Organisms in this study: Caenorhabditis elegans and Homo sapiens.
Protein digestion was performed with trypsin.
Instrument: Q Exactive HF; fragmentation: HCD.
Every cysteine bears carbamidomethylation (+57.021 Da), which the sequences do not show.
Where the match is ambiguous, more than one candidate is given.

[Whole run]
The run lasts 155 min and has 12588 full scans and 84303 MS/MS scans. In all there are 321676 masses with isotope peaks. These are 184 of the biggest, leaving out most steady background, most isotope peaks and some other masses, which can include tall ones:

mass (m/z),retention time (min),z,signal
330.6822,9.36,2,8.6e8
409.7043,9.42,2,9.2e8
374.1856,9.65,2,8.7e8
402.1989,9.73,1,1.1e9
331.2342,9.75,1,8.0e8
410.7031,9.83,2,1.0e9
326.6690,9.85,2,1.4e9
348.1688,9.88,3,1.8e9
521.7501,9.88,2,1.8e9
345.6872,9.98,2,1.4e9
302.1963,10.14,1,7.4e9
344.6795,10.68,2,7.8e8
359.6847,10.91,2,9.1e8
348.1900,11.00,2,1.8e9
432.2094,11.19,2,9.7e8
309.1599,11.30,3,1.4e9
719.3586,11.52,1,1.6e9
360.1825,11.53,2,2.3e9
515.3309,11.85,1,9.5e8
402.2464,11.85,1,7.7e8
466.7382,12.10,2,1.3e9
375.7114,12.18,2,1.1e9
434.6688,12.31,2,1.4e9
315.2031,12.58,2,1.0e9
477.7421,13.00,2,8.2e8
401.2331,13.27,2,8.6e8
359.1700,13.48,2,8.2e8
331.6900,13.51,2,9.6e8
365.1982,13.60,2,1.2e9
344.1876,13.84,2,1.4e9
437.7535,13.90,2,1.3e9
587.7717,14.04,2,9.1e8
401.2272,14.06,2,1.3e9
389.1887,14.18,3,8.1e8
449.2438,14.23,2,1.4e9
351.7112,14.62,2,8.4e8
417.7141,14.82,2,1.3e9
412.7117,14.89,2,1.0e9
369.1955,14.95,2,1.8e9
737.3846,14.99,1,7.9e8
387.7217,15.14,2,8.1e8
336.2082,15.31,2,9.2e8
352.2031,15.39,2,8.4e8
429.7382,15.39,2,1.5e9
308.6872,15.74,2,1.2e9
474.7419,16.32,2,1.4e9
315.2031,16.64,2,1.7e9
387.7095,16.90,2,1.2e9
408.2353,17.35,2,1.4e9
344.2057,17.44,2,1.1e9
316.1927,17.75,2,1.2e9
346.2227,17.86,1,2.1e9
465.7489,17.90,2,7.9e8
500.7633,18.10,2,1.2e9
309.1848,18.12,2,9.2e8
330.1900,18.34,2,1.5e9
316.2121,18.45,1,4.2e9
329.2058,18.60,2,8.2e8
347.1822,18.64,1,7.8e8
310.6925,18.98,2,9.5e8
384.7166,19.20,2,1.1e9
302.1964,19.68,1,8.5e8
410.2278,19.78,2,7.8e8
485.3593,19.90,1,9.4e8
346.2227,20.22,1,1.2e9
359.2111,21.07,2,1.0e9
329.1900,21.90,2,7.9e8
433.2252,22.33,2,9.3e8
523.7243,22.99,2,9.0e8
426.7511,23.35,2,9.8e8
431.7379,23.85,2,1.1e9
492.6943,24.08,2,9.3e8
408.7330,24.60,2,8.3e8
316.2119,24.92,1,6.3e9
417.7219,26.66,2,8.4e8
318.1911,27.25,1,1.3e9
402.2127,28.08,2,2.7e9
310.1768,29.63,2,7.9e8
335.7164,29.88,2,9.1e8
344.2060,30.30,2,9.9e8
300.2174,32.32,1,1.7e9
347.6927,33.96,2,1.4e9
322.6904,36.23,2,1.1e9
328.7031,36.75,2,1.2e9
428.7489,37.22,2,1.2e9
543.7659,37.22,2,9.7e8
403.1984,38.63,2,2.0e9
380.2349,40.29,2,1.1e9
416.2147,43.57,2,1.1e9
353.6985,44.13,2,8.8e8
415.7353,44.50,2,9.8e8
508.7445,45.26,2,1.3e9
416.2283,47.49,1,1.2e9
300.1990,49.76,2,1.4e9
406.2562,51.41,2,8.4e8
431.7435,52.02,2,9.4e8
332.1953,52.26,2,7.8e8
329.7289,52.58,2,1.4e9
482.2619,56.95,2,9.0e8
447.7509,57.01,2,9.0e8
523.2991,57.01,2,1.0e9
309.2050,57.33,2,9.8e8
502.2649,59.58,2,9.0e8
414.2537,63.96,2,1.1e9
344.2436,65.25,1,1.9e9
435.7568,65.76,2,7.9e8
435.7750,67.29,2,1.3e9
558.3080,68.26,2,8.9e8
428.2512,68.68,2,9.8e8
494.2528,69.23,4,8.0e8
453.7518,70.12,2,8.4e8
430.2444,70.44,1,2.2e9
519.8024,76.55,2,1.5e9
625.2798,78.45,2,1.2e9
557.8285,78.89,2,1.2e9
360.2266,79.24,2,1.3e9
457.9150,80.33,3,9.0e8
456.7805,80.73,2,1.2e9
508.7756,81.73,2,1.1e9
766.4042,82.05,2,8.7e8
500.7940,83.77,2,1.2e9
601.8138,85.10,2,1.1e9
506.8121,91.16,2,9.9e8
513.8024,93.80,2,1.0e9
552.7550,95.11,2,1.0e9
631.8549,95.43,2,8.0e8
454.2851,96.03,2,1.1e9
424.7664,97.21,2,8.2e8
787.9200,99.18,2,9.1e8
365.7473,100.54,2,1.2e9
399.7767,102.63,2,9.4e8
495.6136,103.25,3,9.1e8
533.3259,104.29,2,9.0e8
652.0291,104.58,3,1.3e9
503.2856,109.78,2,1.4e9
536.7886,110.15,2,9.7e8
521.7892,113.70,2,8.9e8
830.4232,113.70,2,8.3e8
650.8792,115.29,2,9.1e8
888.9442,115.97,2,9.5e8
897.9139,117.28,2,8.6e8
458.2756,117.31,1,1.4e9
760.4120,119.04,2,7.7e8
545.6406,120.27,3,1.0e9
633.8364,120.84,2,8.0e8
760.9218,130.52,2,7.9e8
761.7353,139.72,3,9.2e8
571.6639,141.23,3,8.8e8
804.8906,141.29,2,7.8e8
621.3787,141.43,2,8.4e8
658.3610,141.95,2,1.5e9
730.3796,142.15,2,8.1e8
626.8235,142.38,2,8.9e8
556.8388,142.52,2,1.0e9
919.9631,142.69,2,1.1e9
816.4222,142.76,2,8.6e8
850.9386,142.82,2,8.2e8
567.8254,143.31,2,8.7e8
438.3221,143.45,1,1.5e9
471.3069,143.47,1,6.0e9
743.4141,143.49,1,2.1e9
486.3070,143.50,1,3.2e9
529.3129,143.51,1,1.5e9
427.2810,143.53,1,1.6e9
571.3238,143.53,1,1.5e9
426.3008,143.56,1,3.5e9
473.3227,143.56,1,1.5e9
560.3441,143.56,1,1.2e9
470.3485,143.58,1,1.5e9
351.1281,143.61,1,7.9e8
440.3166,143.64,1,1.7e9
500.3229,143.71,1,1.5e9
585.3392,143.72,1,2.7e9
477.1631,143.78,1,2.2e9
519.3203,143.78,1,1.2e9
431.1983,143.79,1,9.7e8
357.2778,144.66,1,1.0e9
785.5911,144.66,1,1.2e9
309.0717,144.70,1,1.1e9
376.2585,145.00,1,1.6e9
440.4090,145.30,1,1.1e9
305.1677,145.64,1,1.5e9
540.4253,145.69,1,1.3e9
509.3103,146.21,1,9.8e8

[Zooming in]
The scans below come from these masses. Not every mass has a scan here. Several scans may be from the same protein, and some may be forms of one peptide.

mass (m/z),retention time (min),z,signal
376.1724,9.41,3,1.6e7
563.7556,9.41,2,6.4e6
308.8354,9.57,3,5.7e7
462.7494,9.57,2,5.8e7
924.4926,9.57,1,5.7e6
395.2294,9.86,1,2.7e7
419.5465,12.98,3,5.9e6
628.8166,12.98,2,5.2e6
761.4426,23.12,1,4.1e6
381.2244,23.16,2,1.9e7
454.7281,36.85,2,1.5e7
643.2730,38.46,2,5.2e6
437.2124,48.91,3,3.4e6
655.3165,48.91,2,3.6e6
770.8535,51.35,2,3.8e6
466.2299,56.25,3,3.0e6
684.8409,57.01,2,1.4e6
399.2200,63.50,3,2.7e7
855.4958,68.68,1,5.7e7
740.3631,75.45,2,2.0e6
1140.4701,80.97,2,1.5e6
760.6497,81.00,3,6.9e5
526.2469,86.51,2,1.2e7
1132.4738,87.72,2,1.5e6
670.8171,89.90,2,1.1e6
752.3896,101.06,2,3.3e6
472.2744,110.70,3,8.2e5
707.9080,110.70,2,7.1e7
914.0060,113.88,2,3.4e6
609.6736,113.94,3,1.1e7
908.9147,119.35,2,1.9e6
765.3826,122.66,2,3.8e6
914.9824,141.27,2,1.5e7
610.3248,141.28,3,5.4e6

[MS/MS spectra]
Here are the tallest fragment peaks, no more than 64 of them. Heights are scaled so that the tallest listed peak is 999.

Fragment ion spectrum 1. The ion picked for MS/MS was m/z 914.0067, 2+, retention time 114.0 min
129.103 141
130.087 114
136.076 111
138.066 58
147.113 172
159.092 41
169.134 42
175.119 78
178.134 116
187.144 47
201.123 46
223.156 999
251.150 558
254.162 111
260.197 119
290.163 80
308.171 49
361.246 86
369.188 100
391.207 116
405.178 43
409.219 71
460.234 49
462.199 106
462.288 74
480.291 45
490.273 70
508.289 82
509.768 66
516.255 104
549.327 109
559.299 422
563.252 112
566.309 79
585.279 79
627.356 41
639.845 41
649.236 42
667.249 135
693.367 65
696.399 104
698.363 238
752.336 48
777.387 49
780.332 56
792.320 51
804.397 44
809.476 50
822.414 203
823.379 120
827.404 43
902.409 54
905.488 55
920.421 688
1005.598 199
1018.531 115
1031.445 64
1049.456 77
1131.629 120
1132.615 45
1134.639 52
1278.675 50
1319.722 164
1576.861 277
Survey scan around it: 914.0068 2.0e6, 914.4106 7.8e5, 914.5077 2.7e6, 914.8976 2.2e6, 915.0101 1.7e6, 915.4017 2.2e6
Peptide call: HIGTVGQEPVLFSTTIK
Probability correct: 99%
Source protein: ABC transmembrane type-1 domain-containing protein (haf-3, O17895)
Peaks accounted for:
ion	m/z
y1-H2O	129.103
y1-NH3	130.087
y1	147.113
internal TV	201.123
a2	223.156
b2	251.150
y2	260.197
b3-H2O	290.163
b3	308.171
y3	361.246
b4-H2O	391.207
b4	409.219
b9++	460.234
y4	462.288
a5	480.291
b5-H2O	490.273
b5	508.289
b10++	509.768
y5	549.327
b11++	566.309
b12++	639.845
b7	693.367
y6	696.399
b8-H2O	804.397
y7	809.476
b8	822.414
prec-NH3++	905.488
y9	1005.598
b10	1018.531
b11	1131.629
y10	1134.639
b12	1278.675
y12	1319.722
y15	1576.861

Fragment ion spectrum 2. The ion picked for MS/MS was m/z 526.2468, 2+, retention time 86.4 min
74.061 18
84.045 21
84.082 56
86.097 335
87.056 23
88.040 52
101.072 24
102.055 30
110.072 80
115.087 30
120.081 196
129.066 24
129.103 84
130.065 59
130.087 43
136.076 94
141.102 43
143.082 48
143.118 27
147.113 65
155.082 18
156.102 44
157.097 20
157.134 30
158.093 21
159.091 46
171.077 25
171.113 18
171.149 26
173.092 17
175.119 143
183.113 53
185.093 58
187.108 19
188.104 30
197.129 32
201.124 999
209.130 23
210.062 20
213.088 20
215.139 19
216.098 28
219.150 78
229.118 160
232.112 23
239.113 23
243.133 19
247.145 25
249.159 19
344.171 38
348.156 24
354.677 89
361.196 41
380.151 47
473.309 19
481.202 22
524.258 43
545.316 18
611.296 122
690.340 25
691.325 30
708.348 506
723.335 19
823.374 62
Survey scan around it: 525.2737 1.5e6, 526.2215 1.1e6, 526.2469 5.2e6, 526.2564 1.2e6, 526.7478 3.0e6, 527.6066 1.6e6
Peptide call: DIDPSYWR
Probability correct: 99%
Source protein: ABC transmembrane type-1 domain-containing protein (haf-3, O17895)
Peaks accounted for:
ion	m/z
imm L/I	86.097
a1	88.040
imm Y	136.076
internal PS-CO	157.097
y1-NH3	158.093
imm W	159.091
y1	175.119
internal PS	185.093
a2	201.124
internal DP	213.088
b2	229.118
y2-NH3	344.171
internal PSY	348.156
y5++	354.677
y2	361.196
y3	524.258
y4	611.296
y5-H2O	690.340
y5-NH3	691.325
y5	708.348
y6	823.374

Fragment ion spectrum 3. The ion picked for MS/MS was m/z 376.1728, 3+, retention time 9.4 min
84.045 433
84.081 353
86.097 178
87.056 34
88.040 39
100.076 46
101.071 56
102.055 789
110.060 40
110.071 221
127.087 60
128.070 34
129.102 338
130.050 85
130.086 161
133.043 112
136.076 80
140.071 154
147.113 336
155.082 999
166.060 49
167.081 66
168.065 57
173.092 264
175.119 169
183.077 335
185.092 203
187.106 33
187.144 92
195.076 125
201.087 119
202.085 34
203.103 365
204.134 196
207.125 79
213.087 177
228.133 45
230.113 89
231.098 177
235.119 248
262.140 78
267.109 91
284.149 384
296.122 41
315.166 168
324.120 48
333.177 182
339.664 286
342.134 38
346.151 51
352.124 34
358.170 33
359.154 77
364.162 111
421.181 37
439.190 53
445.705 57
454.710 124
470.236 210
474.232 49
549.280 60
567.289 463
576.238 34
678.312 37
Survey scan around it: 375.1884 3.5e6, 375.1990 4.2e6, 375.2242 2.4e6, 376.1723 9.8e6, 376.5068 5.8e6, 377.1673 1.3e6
Peptide call: EAETEPHEGK
Probability correct: 99%
Source protein: Protein BUD31 homolog (bud-31, P34313) (or a close relative)
Peaks accounted for:
ion	m/z
imm E-H2O	84.045
imm K-NH3	84.081
a1	102.055
imm H	110.071
y1-H2O	129.102
y1-NH3	130.086
y1	147.113
a2	173.092
b2-H2O	183.077
y2-NH3	187.106
b2	201.087
internal ET-CO	203.103
y2	204.134
internal PH-CO	207.125
internal ET-H2O	213.087
internal ET	231.098
internal PH	235.119
internal HE	267.109
y5++	284.149
y3-H2O	315.166
y3	333.177
y6-H2O++	339.664
internal EPH-H2O	346.151
internal EPH	364.162
internal PHEG	421.181
y8-H2O++	454.710
y4	470.236
y5-H2O	549.280
y5	567.289

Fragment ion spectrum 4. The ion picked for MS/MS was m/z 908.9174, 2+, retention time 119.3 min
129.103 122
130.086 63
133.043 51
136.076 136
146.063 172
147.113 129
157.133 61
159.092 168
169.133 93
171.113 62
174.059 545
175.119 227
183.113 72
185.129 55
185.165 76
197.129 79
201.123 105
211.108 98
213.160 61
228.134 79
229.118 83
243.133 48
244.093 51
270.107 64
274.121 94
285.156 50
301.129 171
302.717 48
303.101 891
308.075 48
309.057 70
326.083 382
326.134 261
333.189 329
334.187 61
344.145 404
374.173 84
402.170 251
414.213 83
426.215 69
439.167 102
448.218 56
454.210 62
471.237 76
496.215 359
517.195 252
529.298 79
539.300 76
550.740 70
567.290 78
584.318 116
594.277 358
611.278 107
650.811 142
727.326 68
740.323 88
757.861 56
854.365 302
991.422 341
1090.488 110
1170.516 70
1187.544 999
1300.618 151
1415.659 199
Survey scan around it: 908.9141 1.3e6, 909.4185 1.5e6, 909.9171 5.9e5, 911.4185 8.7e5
Peptide call: (ac)-MEVDLPVHNEYDASR
Probability correct: 99%
Source protein: GLH-binding kinase 1 (kgb-1, O44408)
Peaks accounted for:
ion	m/z
imm Y	136.076
a1	146.063
internal PV-CO	169.133
b1	174.059
y1	175.119
internal PV	197.129
internal EV-CO	201.123
internal EV-H2O	211.108
internal EV	229.118
internal NE	244.093
b2	303.101
internal EVD-H2O	326.134
y3	333.189
internal PVH	334.187
internal EVD	344.145
a3	374.173
b3	402.170
y4	448.218
y8++	496.215
b4	517.195
y10++	594.277
y5	611.278
y11++	650.811
b6	727.326
y6	740.323
y13++	757.861
y7	854.365
y8	991.422
y9	1090.488
y10-NH3	1170.516
y10	1187.544
y11	1300.618
y12	1415.659

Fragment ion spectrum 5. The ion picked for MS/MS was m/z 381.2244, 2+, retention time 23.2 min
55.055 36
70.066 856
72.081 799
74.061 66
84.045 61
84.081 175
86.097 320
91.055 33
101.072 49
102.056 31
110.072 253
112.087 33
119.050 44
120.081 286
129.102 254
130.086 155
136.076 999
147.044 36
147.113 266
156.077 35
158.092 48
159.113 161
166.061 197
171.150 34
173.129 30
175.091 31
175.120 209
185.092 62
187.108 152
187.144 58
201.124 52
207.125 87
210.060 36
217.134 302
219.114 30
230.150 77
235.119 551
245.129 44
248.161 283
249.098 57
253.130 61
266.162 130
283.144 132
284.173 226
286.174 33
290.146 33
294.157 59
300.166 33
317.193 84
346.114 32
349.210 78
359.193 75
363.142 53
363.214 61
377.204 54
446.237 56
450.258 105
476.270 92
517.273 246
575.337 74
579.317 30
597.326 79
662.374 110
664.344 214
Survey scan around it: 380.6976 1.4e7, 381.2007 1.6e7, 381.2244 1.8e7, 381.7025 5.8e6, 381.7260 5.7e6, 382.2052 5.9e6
Peptide call: VSVVETK
Probability correct: 99%
Source protein: ABC transmembrane type-1 domain-containing protein (haf-3, O17895)
Peaks accounted for:
ion	m/z
imm V	72.081
imm T	74.061
imm E-H2O	84.045
imm K-NH3	84.081
imm E	102.056
y1-H2O	129.102
y1-NH3	130.086
y1	147.113
a2	159.113
b2	187.108
y2-H2O	230.150
y2	248.161
b3	286.174
y3-H2O	359.193
y3	377.204
y4	476.270
y5	575.337
b6-H2O	597.326
y6	662.374

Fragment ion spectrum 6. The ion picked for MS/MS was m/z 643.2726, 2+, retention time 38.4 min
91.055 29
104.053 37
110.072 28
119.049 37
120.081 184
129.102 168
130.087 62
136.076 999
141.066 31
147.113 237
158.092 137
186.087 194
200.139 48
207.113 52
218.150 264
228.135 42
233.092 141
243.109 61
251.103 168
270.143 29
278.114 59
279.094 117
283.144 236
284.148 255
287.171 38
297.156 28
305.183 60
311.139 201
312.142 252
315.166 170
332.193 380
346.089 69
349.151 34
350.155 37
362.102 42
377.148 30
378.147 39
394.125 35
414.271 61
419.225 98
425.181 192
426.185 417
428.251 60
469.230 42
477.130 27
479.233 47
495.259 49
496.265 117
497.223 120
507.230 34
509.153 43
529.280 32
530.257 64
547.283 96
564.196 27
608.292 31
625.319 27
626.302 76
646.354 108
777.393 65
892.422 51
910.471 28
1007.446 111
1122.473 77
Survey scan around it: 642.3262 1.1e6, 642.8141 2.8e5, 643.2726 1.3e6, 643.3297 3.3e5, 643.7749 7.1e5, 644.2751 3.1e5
Peptide call: YDDDMVQNSAK
Probability correct: 99%
Source protein: ABC-type antigen peptide transporter (haf-9, O44897)
Peaks accounted for:
ion	m/z
imm M	104.053
y1-H2O	129.102
y1-NH3	130.087
imm Y	136.076
y1	147.113
y2-H2O	200.139
y2	218.150
internal VQ	228.135
internal QN	243.109
a2	251.103
b2	279.094
y3-H2O	287.171
y3	305.183
y6-NH3++	315.166
internal DDD	346.089
internal DDM	362.102
b3	394.125
y4	419.225
internal DDDM	477.130
b4	509.153
y5-NH3	530.257
y5	547.283
y6	646.354
y7	777.393
y8	892.422
y9	1007.446
y10	1122.473

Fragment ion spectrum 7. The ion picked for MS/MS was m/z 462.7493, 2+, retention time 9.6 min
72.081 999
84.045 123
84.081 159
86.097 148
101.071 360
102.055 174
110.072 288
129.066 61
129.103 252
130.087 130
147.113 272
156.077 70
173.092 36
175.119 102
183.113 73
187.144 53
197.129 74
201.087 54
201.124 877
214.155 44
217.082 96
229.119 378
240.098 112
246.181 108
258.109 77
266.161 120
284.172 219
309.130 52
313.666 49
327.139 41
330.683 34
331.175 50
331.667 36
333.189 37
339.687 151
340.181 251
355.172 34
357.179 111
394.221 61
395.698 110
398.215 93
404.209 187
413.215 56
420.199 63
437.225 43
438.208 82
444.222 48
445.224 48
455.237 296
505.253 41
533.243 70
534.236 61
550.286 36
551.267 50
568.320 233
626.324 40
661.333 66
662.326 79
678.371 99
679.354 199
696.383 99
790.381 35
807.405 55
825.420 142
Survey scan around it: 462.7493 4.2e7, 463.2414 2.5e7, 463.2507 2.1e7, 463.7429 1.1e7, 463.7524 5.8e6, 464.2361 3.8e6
Peptide call: VEQLGNHK
Probability correct: 99%
Source protein: ABC-type antigen peptide transporter (haf-9, O44897)
Peaks accounted for:
ion	m/z
imm V	72.081
imm E-H2O	84.045
imm K-NH3	84.081
imm L/I	86.097
imm Q	101.071
imm E	102.055
imm H	110.072
y1-H2O	129.103
y1-NH3	130.087
y1	147.113
a2	201.124
b2	229.119
internal EQ-H2O	240.098
internal EQ	258.109
y2-H2O	266.161
y2	284.172
internal GNH	309.130
y6-NH3++	340.181
b3	357.179
y3	398.215
y7-H2O++	404.209
y7++	413.215
y4-H2O	437.225
y4-NH3	438.208
y4	455.237
y5	568.320
y6-NH3	679.354
y6	696.383
y7-H2O	807.405
y7	825.420

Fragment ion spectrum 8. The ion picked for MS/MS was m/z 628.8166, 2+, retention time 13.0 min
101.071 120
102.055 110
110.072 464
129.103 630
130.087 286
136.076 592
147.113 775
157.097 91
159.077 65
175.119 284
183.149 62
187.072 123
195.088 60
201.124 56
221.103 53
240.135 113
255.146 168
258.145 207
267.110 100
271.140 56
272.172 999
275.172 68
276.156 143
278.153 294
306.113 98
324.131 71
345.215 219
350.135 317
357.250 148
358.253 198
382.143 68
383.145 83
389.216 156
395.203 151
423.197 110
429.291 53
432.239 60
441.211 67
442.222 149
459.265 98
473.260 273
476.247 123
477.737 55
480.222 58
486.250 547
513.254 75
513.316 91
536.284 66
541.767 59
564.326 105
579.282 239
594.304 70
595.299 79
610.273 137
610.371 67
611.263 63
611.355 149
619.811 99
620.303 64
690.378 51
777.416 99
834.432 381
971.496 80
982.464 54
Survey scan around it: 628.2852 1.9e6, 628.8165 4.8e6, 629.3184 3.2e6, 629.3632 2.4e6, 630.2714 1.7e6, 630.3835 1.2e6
Peptide call: VGEHGSTLSGGQK
Probability correct: 99%
Source protein: ABC transmembrane type-1 domain-containing protein (haf-3, O17895)
Peaks accounted for:
ion	m/z
imm Q	101.071
imm E	102.055
imm H	110.072
a2	129.103
y1-NH3	130.087
y1	147.113
b2	157.097
internal GE-CO	159.077
internal GE	187.072
internal HG	195.088
internal LS	201.124
a3	258.145
internal EH	267.110
y2	275.172
internal GEH	324.131
y4	389.216
a4	395.203
b4	423.197
y5	476.247
y10-NH3++	477.737
b5	480.222
y10++	486.250
y11-H2O++	541.767
y12++	579.282
prec-H2O++	619.811
prec-NH3++	620.303
y7	690.378
y8	777.416
y9	834.432
y10	971.496
b11	982.464

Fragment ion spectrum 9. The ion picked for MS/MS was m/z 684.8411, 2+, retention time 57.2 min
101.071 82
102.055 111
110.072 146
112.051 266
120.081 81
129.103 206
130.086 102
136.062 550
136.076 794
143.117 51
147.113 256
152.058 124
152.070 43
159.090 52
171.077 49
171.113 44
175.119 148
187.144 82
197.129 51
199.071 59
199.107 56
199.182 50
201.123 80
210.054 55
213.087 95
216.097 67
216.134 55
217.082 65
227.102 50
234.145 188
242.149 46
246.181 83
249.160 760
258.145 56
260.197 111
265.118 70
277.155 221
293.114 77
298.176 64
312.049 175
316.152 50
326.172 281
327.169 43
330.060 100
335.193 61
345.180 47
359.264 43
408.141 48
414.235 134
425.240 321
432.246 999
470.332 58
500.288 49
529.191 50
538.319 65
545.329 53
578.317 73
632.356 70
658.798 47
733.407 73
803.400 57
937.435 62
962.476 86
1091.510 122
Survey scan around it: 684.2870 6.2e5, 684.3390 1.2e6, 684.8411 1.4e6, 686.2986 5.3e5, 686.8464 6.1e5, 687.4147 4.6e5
Peptide call: LYEDNTSIPTSK with an M+1 precursor
Probability correct: 99%
Source protein: Neprilysin-1 (nep-1, Q18673)
Peaks accounted for:
ion	m/z
imm E	102.055
y1-H2O	129.103
y1-NH3	130.086
imm Y	136.076
y1	147.113
internal PT-CO	171.113
internal PT	199.107
internal SI	201.123
internal NT	216.097
y2-H2O	216.134
y2	234.145
a2	249.160
internal YE-CO	265.118
b2	277.155
internal YE	293.114
internal SIP	298.176
y3	335.193
internal YED	408.141
y4-H2O	414.235
y4	432.246
y5	545.329
y6	632.356
y7	733.407
y9	962.476

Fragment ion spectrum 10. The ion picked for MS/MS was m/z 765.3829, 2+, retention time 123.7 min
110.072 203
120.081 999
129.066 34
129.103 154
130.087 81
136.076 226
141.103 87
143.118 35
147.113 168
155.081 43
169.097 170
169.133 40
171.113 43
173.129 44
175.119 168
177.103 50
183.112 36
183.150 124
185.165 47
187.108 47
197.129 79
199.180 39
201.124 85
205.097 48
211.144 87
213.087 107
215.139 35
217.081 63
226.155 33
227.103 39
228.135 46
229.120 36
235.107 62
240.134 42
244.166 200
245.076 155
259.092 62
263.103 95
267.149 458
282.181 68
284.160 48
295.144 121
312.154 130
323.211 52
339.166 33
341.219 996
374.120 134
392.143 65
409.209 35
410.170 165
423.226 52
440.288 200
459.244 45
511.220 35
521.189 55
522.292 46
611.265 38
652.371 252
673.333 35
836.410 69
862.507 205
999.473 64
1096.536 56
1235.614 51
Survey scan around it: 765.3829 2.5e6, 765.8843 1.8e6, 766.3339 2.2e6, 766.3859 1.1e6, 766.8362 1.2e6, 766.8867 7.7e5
Peptide call: FFDEEPIPDVPPK
Probability correct: 99%
Source protein: Enoyl reductase (ER) domain-containing protein (CELE_ZK829.7, Q23624)
Peaks accounted for:
ion	m/z
imm F	120.081
y1-H2O	129.103
y1-NH3	130.087
y1	147.113
internal VP-CO	169.133
internal PI-CO	183.150
internal VP	197.129
internal PI	211.144
internal PD	213.087
internal DE-CO	217.081
y2-H2O	226.155
internal EP	227.103
internal FD-CO	235.107
y2	244.166
internal DE	245.076
internal EE	259.092
internal FD	263.103
a2	267.149
b2	295.144
internal PDV	312.154
y3	341.219
internal DEE	374.120
internal FDE	392.143
internal PDVP	409.209
b3	410.170
internal PIPD	423.226
y4	440.288
internal FDEE	521.189
internal PIPDV	522.292
y6	652.371
y8	862.507
y11	1235.614

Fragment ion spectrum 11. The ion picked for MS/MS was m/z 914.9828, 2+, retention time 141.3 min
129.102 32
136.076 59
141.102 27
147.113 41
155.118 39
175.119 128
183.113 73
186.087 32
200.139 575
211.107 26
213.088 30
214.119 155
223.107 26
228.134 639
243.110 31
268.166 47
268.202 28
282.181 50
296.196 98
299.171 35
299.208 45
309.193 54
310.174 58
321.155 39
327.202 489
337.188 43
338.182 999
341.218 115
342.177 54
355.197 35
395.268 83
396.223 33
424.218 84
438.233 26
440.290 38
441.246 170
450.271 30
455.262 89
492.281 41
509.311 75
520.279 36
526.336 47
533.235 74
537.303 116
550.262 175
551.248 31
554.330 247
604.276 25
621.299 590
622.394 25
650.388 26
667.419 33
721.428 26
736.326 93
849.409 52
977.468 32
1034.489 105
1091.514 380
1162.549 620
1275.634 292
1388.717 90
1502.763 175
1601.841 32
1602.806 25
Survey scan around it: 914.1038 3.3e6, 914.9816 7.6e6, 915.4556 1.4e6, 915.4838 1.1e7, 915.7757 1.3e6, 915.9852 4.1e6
Peptide call: NLVNLIAGGQIDAPDYR
Probability correct: 99%
Source protein: Enoyl reductase (ER) domain-containing protein (CELE_ZK829.7, Q23624)
Peaks accounted for:
ion	m/z
imm Y	136.076
y1	175.119
internal GQ	186.087
a2	200.139
b2-NH3	211.107
internal PD	213.088
internal VN	214.119
b2	228.134
internal GGQ	243.110
internal GQI	299.171
a3	299.208
b3-H2O	309.193
b3-NH3	310.174
y2-NH3	321.155
b3	327.202
y2	338.182
internal NLI	341.218
b4-NH3	424.218
internal LVNL	440.290
b4	441.246
a5	526.336
y4-NH3	533.235
b5-NH3	537.303
y4	550.262
b5	554.330
y5-NH3	604.276
y5	621.299
b6-NH3	650.388
b6	667.419
b7-NH3	721.428
y6	736.326
y7	849.409
y8	977.468
y9	1034.489
y10	1091.514
y11	1162.549
y12	1275.634
y13	1388.717
y14	1502.763
y15	1601.841

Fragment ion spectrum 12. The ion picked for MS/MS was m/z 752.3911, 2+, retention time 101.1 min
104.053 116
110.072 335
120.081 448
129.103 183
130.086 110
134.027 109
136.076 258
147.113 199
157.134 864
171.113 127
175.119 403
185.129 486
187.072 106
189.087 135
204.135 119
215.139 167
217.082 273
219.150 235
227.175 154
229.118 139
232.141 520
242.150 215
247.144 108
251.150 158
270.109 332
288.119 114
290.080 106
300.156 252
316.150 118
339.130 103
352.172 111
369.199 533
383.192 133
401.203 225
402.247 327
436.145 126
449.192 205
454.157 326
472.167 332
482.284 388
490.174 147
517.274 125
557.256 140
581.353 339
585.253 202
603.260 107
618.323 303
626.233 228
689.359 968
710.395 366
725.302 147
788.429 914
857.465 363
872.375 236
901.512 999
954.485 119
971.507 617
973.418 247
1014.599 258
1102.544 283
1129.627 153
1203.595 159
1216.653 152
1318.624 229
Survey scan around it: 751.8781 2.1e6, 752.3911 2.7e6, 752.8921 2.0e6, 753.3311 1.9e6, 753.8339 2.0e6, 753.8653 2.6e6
Peptide call: EGTSDILVATDVAGR
Probability correct: 99%
Source protein: Probable ATP-dependent RNA helicase DDX23 (ddx-23, Q95QN2)
Peaks accounted for:
ion	m/z
y1	175.119
b2	187.072
y2	232.141
b3-H2O	270.109
b3	288.119
internal SDI	316.150
y4	402.247
b5-H2O	472.167
y5	517.274
b6-H2O	585.253
b6	603.260
y6	618.323
y7	689.359
y8	788.429
y9	901.512
y10	1014.599
y11	1129.627
y12	1216.653

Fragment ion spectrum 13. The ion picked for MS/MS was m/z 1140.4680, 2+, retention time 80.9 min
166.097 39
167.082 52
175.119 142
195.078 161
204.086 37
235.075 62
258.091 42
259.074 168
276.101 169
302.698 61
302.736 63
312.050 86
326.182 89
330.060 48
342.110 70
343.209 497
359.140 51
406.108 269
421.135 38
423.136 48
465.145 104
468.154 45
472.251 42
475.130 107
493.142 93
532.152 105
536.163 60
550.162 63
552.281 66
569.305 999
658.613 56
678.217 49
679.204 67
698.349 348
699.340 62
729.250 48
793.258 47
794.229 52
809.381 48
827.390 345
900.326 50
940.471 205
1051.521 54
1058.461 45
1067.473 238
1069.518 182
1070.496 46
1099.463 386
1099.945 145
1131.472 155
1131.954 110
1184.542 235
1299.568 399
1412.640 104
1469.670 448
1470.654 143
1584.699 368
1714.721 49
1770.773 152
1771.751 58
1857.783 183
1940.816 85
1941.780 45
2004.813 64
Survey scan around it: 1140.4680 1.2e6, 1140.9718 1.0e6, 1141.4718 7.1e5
Peptide call: QM(ox)M(ox)SGEDGLDDEIEEPEPAR
Probability correct: 99%
Source protein: ABC-type antigen peptide transporter (haf-9, O44897)
Peaks accounted for:
ion	m/z
y1	175.119
internal M(ox)S	235.075
b2-H2O	258.091
b2-NH3	259.074
b2	276.101
y3-NH3	326.182
y3	343.209
b3-CH4SO	359.140
b3-NH3	406.108
internal M(ox)SGE	421.135
b3	423.136
y4	472.251
b4-NH3	493.142
b5-NH3	550.162
y5-NH3	552.281
y5	569.305
b6-H2O	678.217
b6-NH3	679.204
y6	698.349
b7-H2O	793.258
b7-NH3	794.229
y7-H2O	809.381
y7	827.390
y8	940.471
y9	1069.518
prec-H2O++	1131.472
prec-NH3++	1131.954
y10	1184.542
y11	1299.568
y12	1412.640
y13	1469.670
y14	1584.699
y16	1770.773
y17	1857.783
y18	2004.813

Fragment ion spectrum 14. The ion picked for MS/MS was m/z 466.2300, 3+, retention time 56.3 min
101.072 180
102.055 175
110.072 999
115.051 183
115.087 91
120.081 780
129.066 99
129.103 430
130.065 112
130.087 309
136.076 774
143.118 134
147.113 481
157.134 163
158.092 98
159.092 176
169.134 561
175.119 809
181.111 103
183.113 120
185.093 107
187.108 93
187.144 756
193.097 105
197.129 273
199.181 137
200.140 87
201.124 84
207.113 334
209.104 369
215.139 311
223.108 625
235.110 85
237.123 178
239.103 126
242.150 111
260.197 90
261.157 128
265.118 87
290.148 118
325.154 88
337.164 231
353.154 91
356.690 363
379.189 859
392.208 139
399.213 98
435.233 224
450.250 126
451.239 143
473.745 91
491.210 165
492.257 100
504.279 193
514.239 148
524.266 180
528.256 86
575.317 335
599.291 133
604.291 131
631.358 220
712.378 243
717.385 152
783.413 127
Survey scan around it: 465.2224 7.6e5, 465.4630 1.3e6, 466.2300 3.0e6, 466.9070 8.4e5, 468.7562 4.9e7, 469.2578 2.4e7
Peptide call: GGSFTYAHATIDR with an M+1 precursor
Probability correct: 99%
Source protein: ABC-type antigen peptide transporter (haf-9, O44897)
Peaks accounted for:
ion	m/z
imm H	110.072
b2	115.051
imm F	120.081
imm Y	136.076
y1-NH3	158.092
y1	175.119
y2	290.148
y6++	356.690
y7++	392.208
y8++	473.745
y4	504.279
y9++	524.266
y5	575.317
y6	712.378
y7	783.413

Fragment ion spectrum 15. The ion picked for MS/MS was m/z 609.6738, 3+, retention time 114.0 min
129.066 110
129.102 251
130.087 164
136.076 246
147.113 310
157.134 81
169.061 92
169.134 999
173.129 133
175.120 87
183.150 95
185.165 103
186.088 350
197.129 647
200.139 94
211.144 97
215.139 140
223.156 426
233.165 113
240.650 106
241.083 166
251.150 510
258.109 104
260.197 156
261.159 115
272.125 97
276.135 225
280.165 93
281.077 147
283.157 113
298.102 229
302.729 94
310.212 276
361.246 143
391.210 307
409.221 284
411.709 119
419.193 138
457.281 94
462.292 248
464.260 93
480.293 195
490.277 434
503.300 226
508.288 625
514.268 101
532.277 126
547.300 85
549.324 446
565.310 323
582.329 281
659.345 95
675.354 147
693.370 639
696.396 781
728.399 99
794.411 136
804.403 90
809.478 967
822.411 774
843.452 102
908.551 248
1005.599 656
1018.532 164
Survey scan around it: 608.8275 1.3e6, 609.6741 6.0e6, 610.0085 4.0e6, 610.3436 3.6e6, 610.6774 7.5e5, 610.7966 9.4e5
Same neutral mass as scan 1, in a different charge state and at about the same time. Shared peaks include that scan's y1, y2, y3, y4, y5, y6, y7 and y9.
Peptide call: HIGTVGQEPVLFSTTIK
Probability correct: 99%
Source protein: ABC transmembrane type-1 domain-containing protein (haf-3, O17895)
Peaks accounted for:
ion	m/z
y1-H2O	129.102
y1-NH3	130.087
y1	147.113
internal PV-CO	169.134
internal GQ	186.088
internal PV	197.129
internal TI	215.139
a2	223.156
internal LF-CO	233.165
b2	251.150
internal QE	258.109
y2	260.197
internal LF	261.159
b6++	283.157
internal PVL	310.212
y3	361.246
b4-H2O	391.210
b4	409.221
b8++	411.709
internal PVLF	457.281
y4	462.292
a5	480.293
b5-H2O	490.277
y9++	503.300
b5	508.288
b6-H2O	547.300
y5	549.324
b6	565.310
b7-H2O	675.354
b7	693.370
y6	696.396
a8	794.411
b8-H2O	804.403
y7	809.478
b8	822.411
y8	908.551
y9	1005.599
b10	1018.532

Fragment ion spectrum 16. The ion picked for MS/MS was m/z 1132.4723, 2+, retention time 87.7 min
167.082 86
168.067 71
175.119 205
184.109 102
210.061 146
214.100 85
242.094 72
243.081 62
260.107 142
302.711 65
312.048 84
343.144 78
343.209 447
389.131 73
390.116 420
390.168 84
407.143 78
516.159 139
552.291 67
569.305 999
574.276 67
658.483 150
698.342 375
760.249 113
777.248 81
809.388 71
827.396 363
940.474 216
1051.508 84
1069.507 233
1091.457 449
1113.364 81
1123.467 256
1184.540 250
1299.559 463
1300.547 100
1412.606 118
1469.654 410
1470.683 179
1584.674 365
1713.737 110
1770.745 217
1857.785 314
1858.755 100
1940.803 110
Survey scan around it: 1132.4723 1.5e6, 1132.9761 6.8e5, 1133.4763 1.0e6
Compared with scan 13, the neutral mass is about 15.99 Da lighter. Shared peaks include that scan's y8, y9, y10, y11, y13, y14, y16 and y17. Shifted by that mass: scan 13's b2 to 260.107, b3 to 407.143.
Peptide call: QMM(ox)SGEDGLDDEIEEPEPAR
Probability correct: 98%
Source protein: ABC-type antigen peptide transporter (haf-9, O44897)
Peaks accounted for:
ion	m/z
y1	175.119
b2-H2O	242.094
b2-NH3	243.081
b2	260.107
b3-CH4SO	343.144
y3	343.209
b3-H2O	389.131
b3-NH3	390.116
b3	407.143
y5	569.305
y6	698.342
b7-H2O	777.248
y7-H2O	809.388
y7	827.396
y8	940.474
y9-H2O	1051.508
y9	1069.507
prec-H2O++	1123.467
y10	1184.540
y11	1299.559
y13	1469.654
y14	1584.674
y15	1713.737
y16	1770.745
y17	1857.785

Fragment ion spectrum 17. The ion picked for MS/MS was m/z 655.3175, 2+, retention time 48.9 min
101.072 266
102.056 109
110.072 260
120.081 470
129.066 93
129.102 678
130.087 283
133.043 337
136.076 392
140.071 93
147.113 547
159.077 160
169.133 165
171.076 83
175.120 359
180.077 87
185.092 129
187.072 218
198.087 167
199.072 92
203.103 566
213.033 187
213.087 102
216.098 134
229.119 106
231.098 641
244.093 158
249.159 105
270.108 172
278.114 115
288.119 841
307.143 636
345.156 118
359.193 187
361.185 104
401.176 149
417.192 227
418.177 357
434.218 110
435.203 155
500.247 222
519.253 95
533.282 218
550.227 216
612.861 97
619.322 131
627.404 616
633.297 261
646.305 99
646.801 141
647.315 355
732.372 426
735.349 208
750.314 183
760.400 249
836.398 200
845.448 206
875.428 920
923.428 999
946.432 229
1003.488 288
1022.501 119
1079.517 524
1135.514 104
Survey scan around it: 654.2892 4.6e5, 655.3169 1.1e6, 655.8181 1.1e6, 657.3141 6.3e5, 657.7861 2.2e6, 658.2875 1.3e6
Peptide call: RDEVFLDQCK
Probability correct: 99%
Source protein: Pyrroline-5-carboxylate reductase (pycr-1, Q21544)
Peaks accounted for:
ion	m/z
imm Q	101.072
imm E	102.056
imm F	120.081
y1-H2O	129.102
y1-NH3	130.087
imm C(cam)	133.043
y1	147.113
y2	307.143
b3	401.176
y3-H2O	417.192
y3-NH3	418.177
y3	435.203
b4	500.247
y4	550.227
a5	619.322
prec-H2O++	646.305
prec-NH3++	646.801
b5	647.315
b6	760.400
b7	875.428
b8	1003.488
y9-H2O	1135.514

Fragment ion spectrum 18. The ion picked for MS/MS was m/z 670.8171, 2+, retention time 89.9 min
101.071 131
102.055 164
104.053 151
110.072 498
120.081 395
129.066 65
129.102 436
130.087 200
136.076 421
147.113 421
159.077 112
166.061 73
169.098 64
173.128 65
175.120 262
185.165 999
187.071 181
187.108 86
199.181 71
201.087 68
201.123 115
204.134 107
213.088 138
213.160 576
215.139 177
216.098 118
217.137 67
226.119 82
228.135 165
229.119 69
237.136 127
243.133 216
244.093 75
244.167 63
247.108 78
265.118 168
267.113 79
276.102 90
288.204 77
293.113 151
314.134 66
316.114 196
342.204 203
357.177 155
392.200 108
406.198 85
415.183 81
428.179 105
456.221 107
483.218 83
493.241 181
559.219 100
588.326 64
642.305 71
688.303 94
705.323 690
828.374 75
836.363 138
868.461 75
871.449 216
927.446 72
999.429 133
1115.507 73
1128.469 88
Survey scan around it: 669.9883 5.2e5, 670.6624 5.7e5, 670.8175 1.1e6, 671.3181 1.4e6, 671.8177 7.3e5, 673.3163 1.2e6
Peptide call: VLEYMPDTNMK
Probability correct: 99%
Source protein: Probable ATP-dependent RNA helicase DDX23 (ddx-23, Q95QN2)
Peaks accounted for:
ion	m/z
imm E	102.055
imm M	104.053
y1-H2O	129.102
y1-NH3	130.087
imm Y	136.076
y1	147.113
a2	185.165
internal PD	213.088
b2	213.160
internal LE-CO	215.139
internal TN	216.098
internal LE	243.133
internal EY-CO	265.118
internal EY	293.113
internal PDT	314.134
b3	342.204
y3	392.200
internal LEY	406.198
internal PDTN	428.179
y4	493.241
internal PDTNM	559.219
y6-NH3	688.303
y6	705.323
y7	836.363
y8	999.429
y9	1128.469

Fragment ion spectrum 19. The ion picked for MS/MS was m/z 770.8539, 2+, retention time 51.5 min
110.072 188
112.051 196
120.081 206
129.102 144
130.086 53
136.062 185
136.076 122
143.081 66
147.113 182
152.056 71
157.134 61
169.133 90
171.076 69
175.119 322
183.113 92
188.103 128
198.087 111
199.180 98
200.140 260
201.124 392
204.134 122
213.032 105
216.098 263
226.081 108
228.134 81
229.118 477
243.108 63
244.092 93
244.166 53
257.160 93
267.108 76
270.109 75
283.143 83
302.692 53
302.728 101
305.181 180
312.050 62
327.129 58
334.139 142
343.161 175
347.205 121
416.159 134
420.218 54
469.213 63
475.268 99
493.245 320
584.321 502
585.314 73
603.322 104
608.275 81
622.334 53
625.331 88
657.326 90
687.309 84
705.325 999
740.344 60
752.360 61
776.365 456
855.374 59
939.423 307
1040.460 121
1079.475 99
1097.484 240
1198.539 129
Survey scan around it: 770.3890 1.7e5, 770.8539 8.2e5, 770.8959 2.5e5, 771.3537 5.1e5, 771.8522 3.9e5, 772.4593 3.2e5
Peptide call: VENTGTYAPDGMTGK
Probability correct: 99%
Source protein: ABC-type antigen peptide transporter (haf-9, O44897)
Peaks accounted for:
ion	m/z
y1-H2O	129.102
y1-NH3	130.086
imm Y	136.076
y1	147.113
internal NT-CO	188.103
internal NT-H2O	198.087
a2	201.124
y2	204.134
internal NT	216.098
internal EN-H2O	226.081
b2	229.118
internal EN	244.092
internal PDG	270.109
y3	305.181
b3	343.161
y5	493.245
y6	608.275
y7-H2O	687.309
y7	705.325
y8	776.365
y9	939.423
y10	1040.460
y11-H2O	1079.475
y11	1097.484
y12	1198.539

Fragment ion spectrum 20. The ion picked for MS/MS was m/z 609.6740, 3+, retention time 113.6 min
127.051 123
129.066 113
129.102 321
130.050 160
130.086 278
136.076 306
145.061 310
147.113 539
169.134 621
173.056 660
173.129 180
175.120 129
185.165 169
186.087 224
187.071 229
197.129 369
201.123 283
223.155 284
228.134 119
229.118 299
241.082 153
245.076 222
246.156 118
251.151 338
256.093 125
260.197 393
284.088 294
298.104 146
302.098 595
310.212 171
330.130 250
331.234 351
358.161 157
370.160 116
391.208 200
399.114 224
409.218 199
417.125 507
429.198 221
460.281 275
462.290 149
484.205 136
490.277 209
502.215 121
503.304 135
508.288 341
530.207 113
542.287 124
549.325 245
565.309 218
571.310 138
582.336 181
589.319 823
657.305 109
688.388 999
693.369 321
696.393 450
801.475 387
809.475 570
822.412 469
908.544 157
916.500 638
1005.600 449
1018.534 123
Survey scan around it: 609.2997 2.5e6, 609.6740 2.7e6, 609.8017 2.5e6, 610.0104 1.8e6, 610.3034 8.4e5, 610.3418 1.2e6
Same precursor as scan 15 and at about the same time. Shared peaks include scan 15's y2, y4, y5, y6, y7, y8, y9 and y9++.
Peptide call: HIGTVGQEPVLFSTTIK
Probability correct: 99%
Source protein: ABC transmembrane type-1 domain-containing protein (haf-3, O17895)
Peaks accounted for:
ion	m/z
y1-H2O	129.102
y1-NH3	130.086
y1	147.113
a2	223.155
b2	251.151
y2	260.197
internal PVL	310.212
b4-H2O	391.208
b4	409.218
y4	462.290
b5-H2O	490.277
y9++	503.304
b5	508.288
y5	549.325
b6	565.309
b7	693.369
y6	696.393
y7	809.475
b8	822.412
y8	908.544
y9	1005.600
b10	1018.534
Likely co-fragmented peptide: DGEDLVEEALK (2+), giving b2 173.056, b3 302.098, y3 331.234, b4 417.125, b5 530.207, y5 589.319, y6 688.388, y7 801.475, y8 916.500

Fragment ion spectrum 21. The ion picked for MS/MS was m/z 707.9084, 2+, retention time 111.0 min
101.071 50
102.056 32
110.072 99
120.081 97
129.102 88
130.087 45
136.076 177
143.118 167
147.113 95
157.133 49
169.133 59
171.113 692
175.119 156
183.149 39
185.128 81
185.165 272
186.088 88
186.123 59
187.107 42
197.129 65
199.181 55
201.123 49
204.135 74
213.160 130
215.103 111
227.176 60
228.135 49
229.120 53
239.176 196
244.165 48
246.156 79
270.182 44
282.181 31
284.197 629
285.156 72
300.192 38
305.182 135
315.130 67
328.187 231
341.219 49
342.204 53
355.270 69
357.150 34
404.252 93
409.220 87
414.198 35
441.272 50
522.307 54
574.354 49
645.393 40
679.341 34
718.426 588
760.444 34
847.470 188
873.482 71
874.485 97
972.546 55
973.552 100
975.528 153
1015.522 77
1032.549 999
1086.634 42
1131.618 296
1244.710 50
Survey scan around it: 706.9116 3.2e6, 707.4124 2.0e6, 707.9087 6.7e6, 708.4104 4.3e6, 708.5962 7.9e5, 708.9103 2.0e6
Peptide call: VALVGQEPVLYAR
Probability correct: 99%
Source protein: ABC-type antigen peptide transporter (haf-9, O44897)
Peaks accounted for:
ion	m/z
imm Q	101.071
imm E	102.056
imm Y	136.076
a2	143.118
internal AL-CO	157.133
internal PV-CO	169.133
b2	171.113
y1	175.119
internal AL	185.128
internal LV-CO	185.165
internal GQ	186.088
internal PV	197.129
internal LV	213.160
y2	246.156
internal LVG	270.182
b3	284.197
internal VGQ	285.156
internal GQE	315.130
internal ALVG	341.219
y3	409.220
internal VGQE	414.198
y4	522.307
y6	718.426
y7	847.470
y8	975.528
y9-NH3	1015.522
y9	1032.549
y10	1131.618
y11	1244.710

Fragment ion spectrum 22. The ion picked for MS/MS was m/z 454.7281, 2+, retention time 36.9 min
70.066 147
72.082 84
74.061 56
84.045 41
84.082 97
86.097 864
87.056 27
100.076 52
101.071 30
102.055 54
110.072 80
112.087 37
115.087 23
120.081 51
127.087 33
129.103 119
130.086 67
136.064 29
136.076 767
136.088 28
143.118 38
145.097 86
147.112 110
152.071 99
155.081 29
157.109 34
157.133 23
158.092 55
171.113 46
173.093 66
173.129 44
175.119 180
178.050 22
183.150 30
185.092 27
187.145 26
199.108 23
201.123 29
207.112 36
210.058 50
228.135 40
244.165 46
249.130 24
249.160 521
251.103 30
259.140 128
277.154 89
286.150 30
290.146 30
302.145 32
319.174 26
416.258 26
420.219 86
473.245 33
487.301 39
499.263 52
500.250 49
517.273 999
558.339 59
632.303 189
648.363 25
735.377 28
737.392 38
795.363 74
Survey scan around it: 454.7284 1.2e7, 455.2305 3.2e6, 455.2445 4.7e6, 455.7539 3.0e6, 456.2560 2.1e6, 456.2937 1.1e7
Peptide call: LYDPTSGR
Probability correct: 99%
Source protein: ABC transmembrane type-1 domain-containing protein (haf-3, O17895)
Peaks accounted for:
ion	m/z
imm P	70.066
imm T	74.061
imm L/I	86.097
imm R-NH3	112.087
imm Y	136.076
y1-H2O	157.109
y1-NH3	158.092
internal PT-CO	171.113
y1	175.119
internal PT	199.108
a2	249.160
y5++	259.140
b2	277.154
y3-NH3	302.145
y3	319.174
y4	420.219
y5-H2O	499.263
y5-NH3	500.250
y5	517.273
y6	632.303
y7	795.363

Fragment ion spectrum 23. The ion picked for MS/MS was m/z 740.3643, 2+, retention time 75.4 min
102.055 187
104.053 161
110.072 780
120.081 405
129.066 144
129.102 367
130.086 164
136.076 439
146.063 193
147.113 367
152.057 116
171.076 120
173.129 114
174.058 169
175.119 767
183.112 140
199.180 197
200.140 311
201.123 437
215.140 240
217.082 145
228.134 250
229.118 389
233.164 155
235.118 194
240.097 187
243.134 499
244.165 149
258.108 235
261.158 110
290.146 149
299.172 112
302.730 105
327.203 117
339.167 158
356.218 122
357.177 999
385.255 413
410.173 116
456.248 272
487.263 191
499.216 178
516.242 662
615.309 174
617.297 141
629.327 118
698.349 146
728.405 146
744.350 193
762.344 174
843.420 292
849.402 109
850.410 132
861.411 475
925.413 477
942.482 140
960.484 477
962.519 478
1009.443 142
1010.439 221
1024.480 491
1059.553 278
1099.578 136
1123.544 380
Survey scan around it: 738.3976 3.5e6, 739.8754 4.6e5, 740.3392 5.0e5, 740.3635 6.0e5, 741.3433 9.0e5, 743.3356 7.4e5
Peptide call: VEQVVYM(ox)VPEDR
Probability correct: 99%
Source protein: Probable ATP-dependent RNA helicase DDX23 (ddx-23, Q95QN2)
Peaks accounted for:
ion	m/z
imm E	102.055
imm M	104.053
imm Y	136.076
y1	175.119
a2	201.123
b2	229.118
y2	290.146
internal QVV	327.203
b3-H2O	339.167
b3	357.177
internal VYM(ox)	410.173
b4	456.248
y4-NH3	499.216
y4	516.242
y5	615.309
y10-H2O++	617.297
y6-CH4SO	698.349
y6	762.344
y7-CH4SO	861.411
y7	925.413
y8-CH4SO	960.484
y8	1024.480
y9-CH4SO	1059.553
y9	1123.544

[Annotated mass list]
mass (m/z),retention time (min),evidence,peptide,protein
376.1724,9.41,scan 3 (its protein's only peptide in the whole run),EAETEPHEGK,bud-31 (or a close relative) (rests on one peptide)
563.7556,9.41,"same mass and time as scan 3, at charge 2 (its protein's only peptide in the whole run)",EAETEPHEGK,bud-31 (or a close relative) (rests on one peptide)
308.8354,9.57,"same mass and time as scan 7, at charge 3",VEQLGNHK,haf-9
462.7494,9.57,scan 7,VEQLGNHK,haf-9
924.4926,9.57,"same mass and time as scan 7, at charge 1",VEQLGNHK,haf-9
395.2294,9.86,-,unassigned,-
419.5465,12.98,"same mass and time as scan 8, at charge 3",VGEHGSTLSGGQK,haf-3
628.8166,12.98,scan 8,VGEHGSTLSGGQK,haf-3
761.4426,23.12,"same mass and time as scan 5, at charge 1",VSVVETK,haf-3
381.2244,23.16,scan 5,VSVVETK,haf-3
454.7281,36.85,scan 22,LYDPTSGR,haf-3
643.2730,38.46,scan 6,YDDDMVQNSAK,haf-9
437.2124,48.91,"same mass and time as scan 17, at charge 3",RDEVFLDQCK,pycr-1
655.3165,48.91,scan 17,RDEVFLDQCK,pycr-1
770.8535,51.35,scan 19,VENTGTYAPDGMTGK,haf-9
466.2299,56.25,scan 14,GGSFTYAHATIDR with an M+1 precursor,haf-9
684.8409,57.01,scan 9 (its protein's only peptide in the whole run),LYEDNTSIPTSK with an M+1 precursor,nep-1 (rests on one peptide)
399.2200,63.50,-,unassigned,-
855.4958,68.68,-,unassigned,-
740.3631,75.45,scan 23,VEQVVYM(ox)VPEDR,ddx-23
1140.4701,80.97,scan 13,QM(ox)M(ox)SGEDGLDDEIEEPEPAR,haf-9
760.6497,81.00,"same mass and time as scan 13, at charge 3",QM(ox)M(ox)SGEDGLDDEIEEPEPAR,haf-9
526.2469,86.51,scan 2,DIDPSYWR,haf-3
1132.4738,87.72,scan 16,QMM(ox)SGEDGLDDEIEEPEPAR,haf-9
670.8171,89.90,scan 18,VLEYMPDTNMK,ddx-23
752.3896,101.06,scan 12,EGTSDILVATDVAGR,ddx-23
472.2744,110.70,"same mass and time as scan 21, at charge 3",VALVGQEPVLYAR,haf-9
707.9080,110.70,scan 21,VALVGQEPVLYAR,haf-9
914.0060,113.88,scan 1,HIGTVGQEPVLFSTTIK,haf-3
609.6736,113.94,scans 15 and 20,HIGTVGQEPVLFSTTIK,haf-3
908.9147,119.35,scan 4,(ac)-MEVDLPVHNEYDASR,kgb-1
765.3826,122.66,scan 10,FFDEEPIPDVPPK,Enoyl reductase (ER) domain-containing protein (Q23624)
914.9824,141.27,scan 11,NLVNLIAGGQIDAPDYR,Enoyl reductase (ER) domain-containing protein (Q23624)
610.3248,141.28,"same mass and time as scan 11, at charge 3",NLVNLIAGGQIDAPDYR,Enoyl reductase (ER) domain-containing protein (Q23624)

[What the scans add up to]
- Scans 1, 2, 5, 8, 15, 20 and 22: 5 peptides of ABC transmembrane type-1 domain-containing protein (haf-3, O17895). These scans cover residues 53-59, 464-471, 481-488, 490-506 and 548-560 of its 666 residues.
- Scans 6, 7, 13, 14, 16, 19 and 21: 6 peptides of ABC-type antigen peptide transporter (haf-9, O44897). These scans cover residues 265-277, 507-521, 600-612, 625-635, 737-744 and 760-779 of its 815 residues.
- Scans 10 and 11: 2 peptides of Enoyl reductase (ER) domain-containing protein (CELE_ZK829.7, Q23624). These scans cover residues 21-33 and 306-322 of its 372 residues.
- Scans 12, 18 and 23: 3 peptides of Probable ATP-dependent RNA helicase DDX23 (ddx-23, Q95QN2). These scans cover residues 476-486, 548-559 and 621-635 of its 730 residues.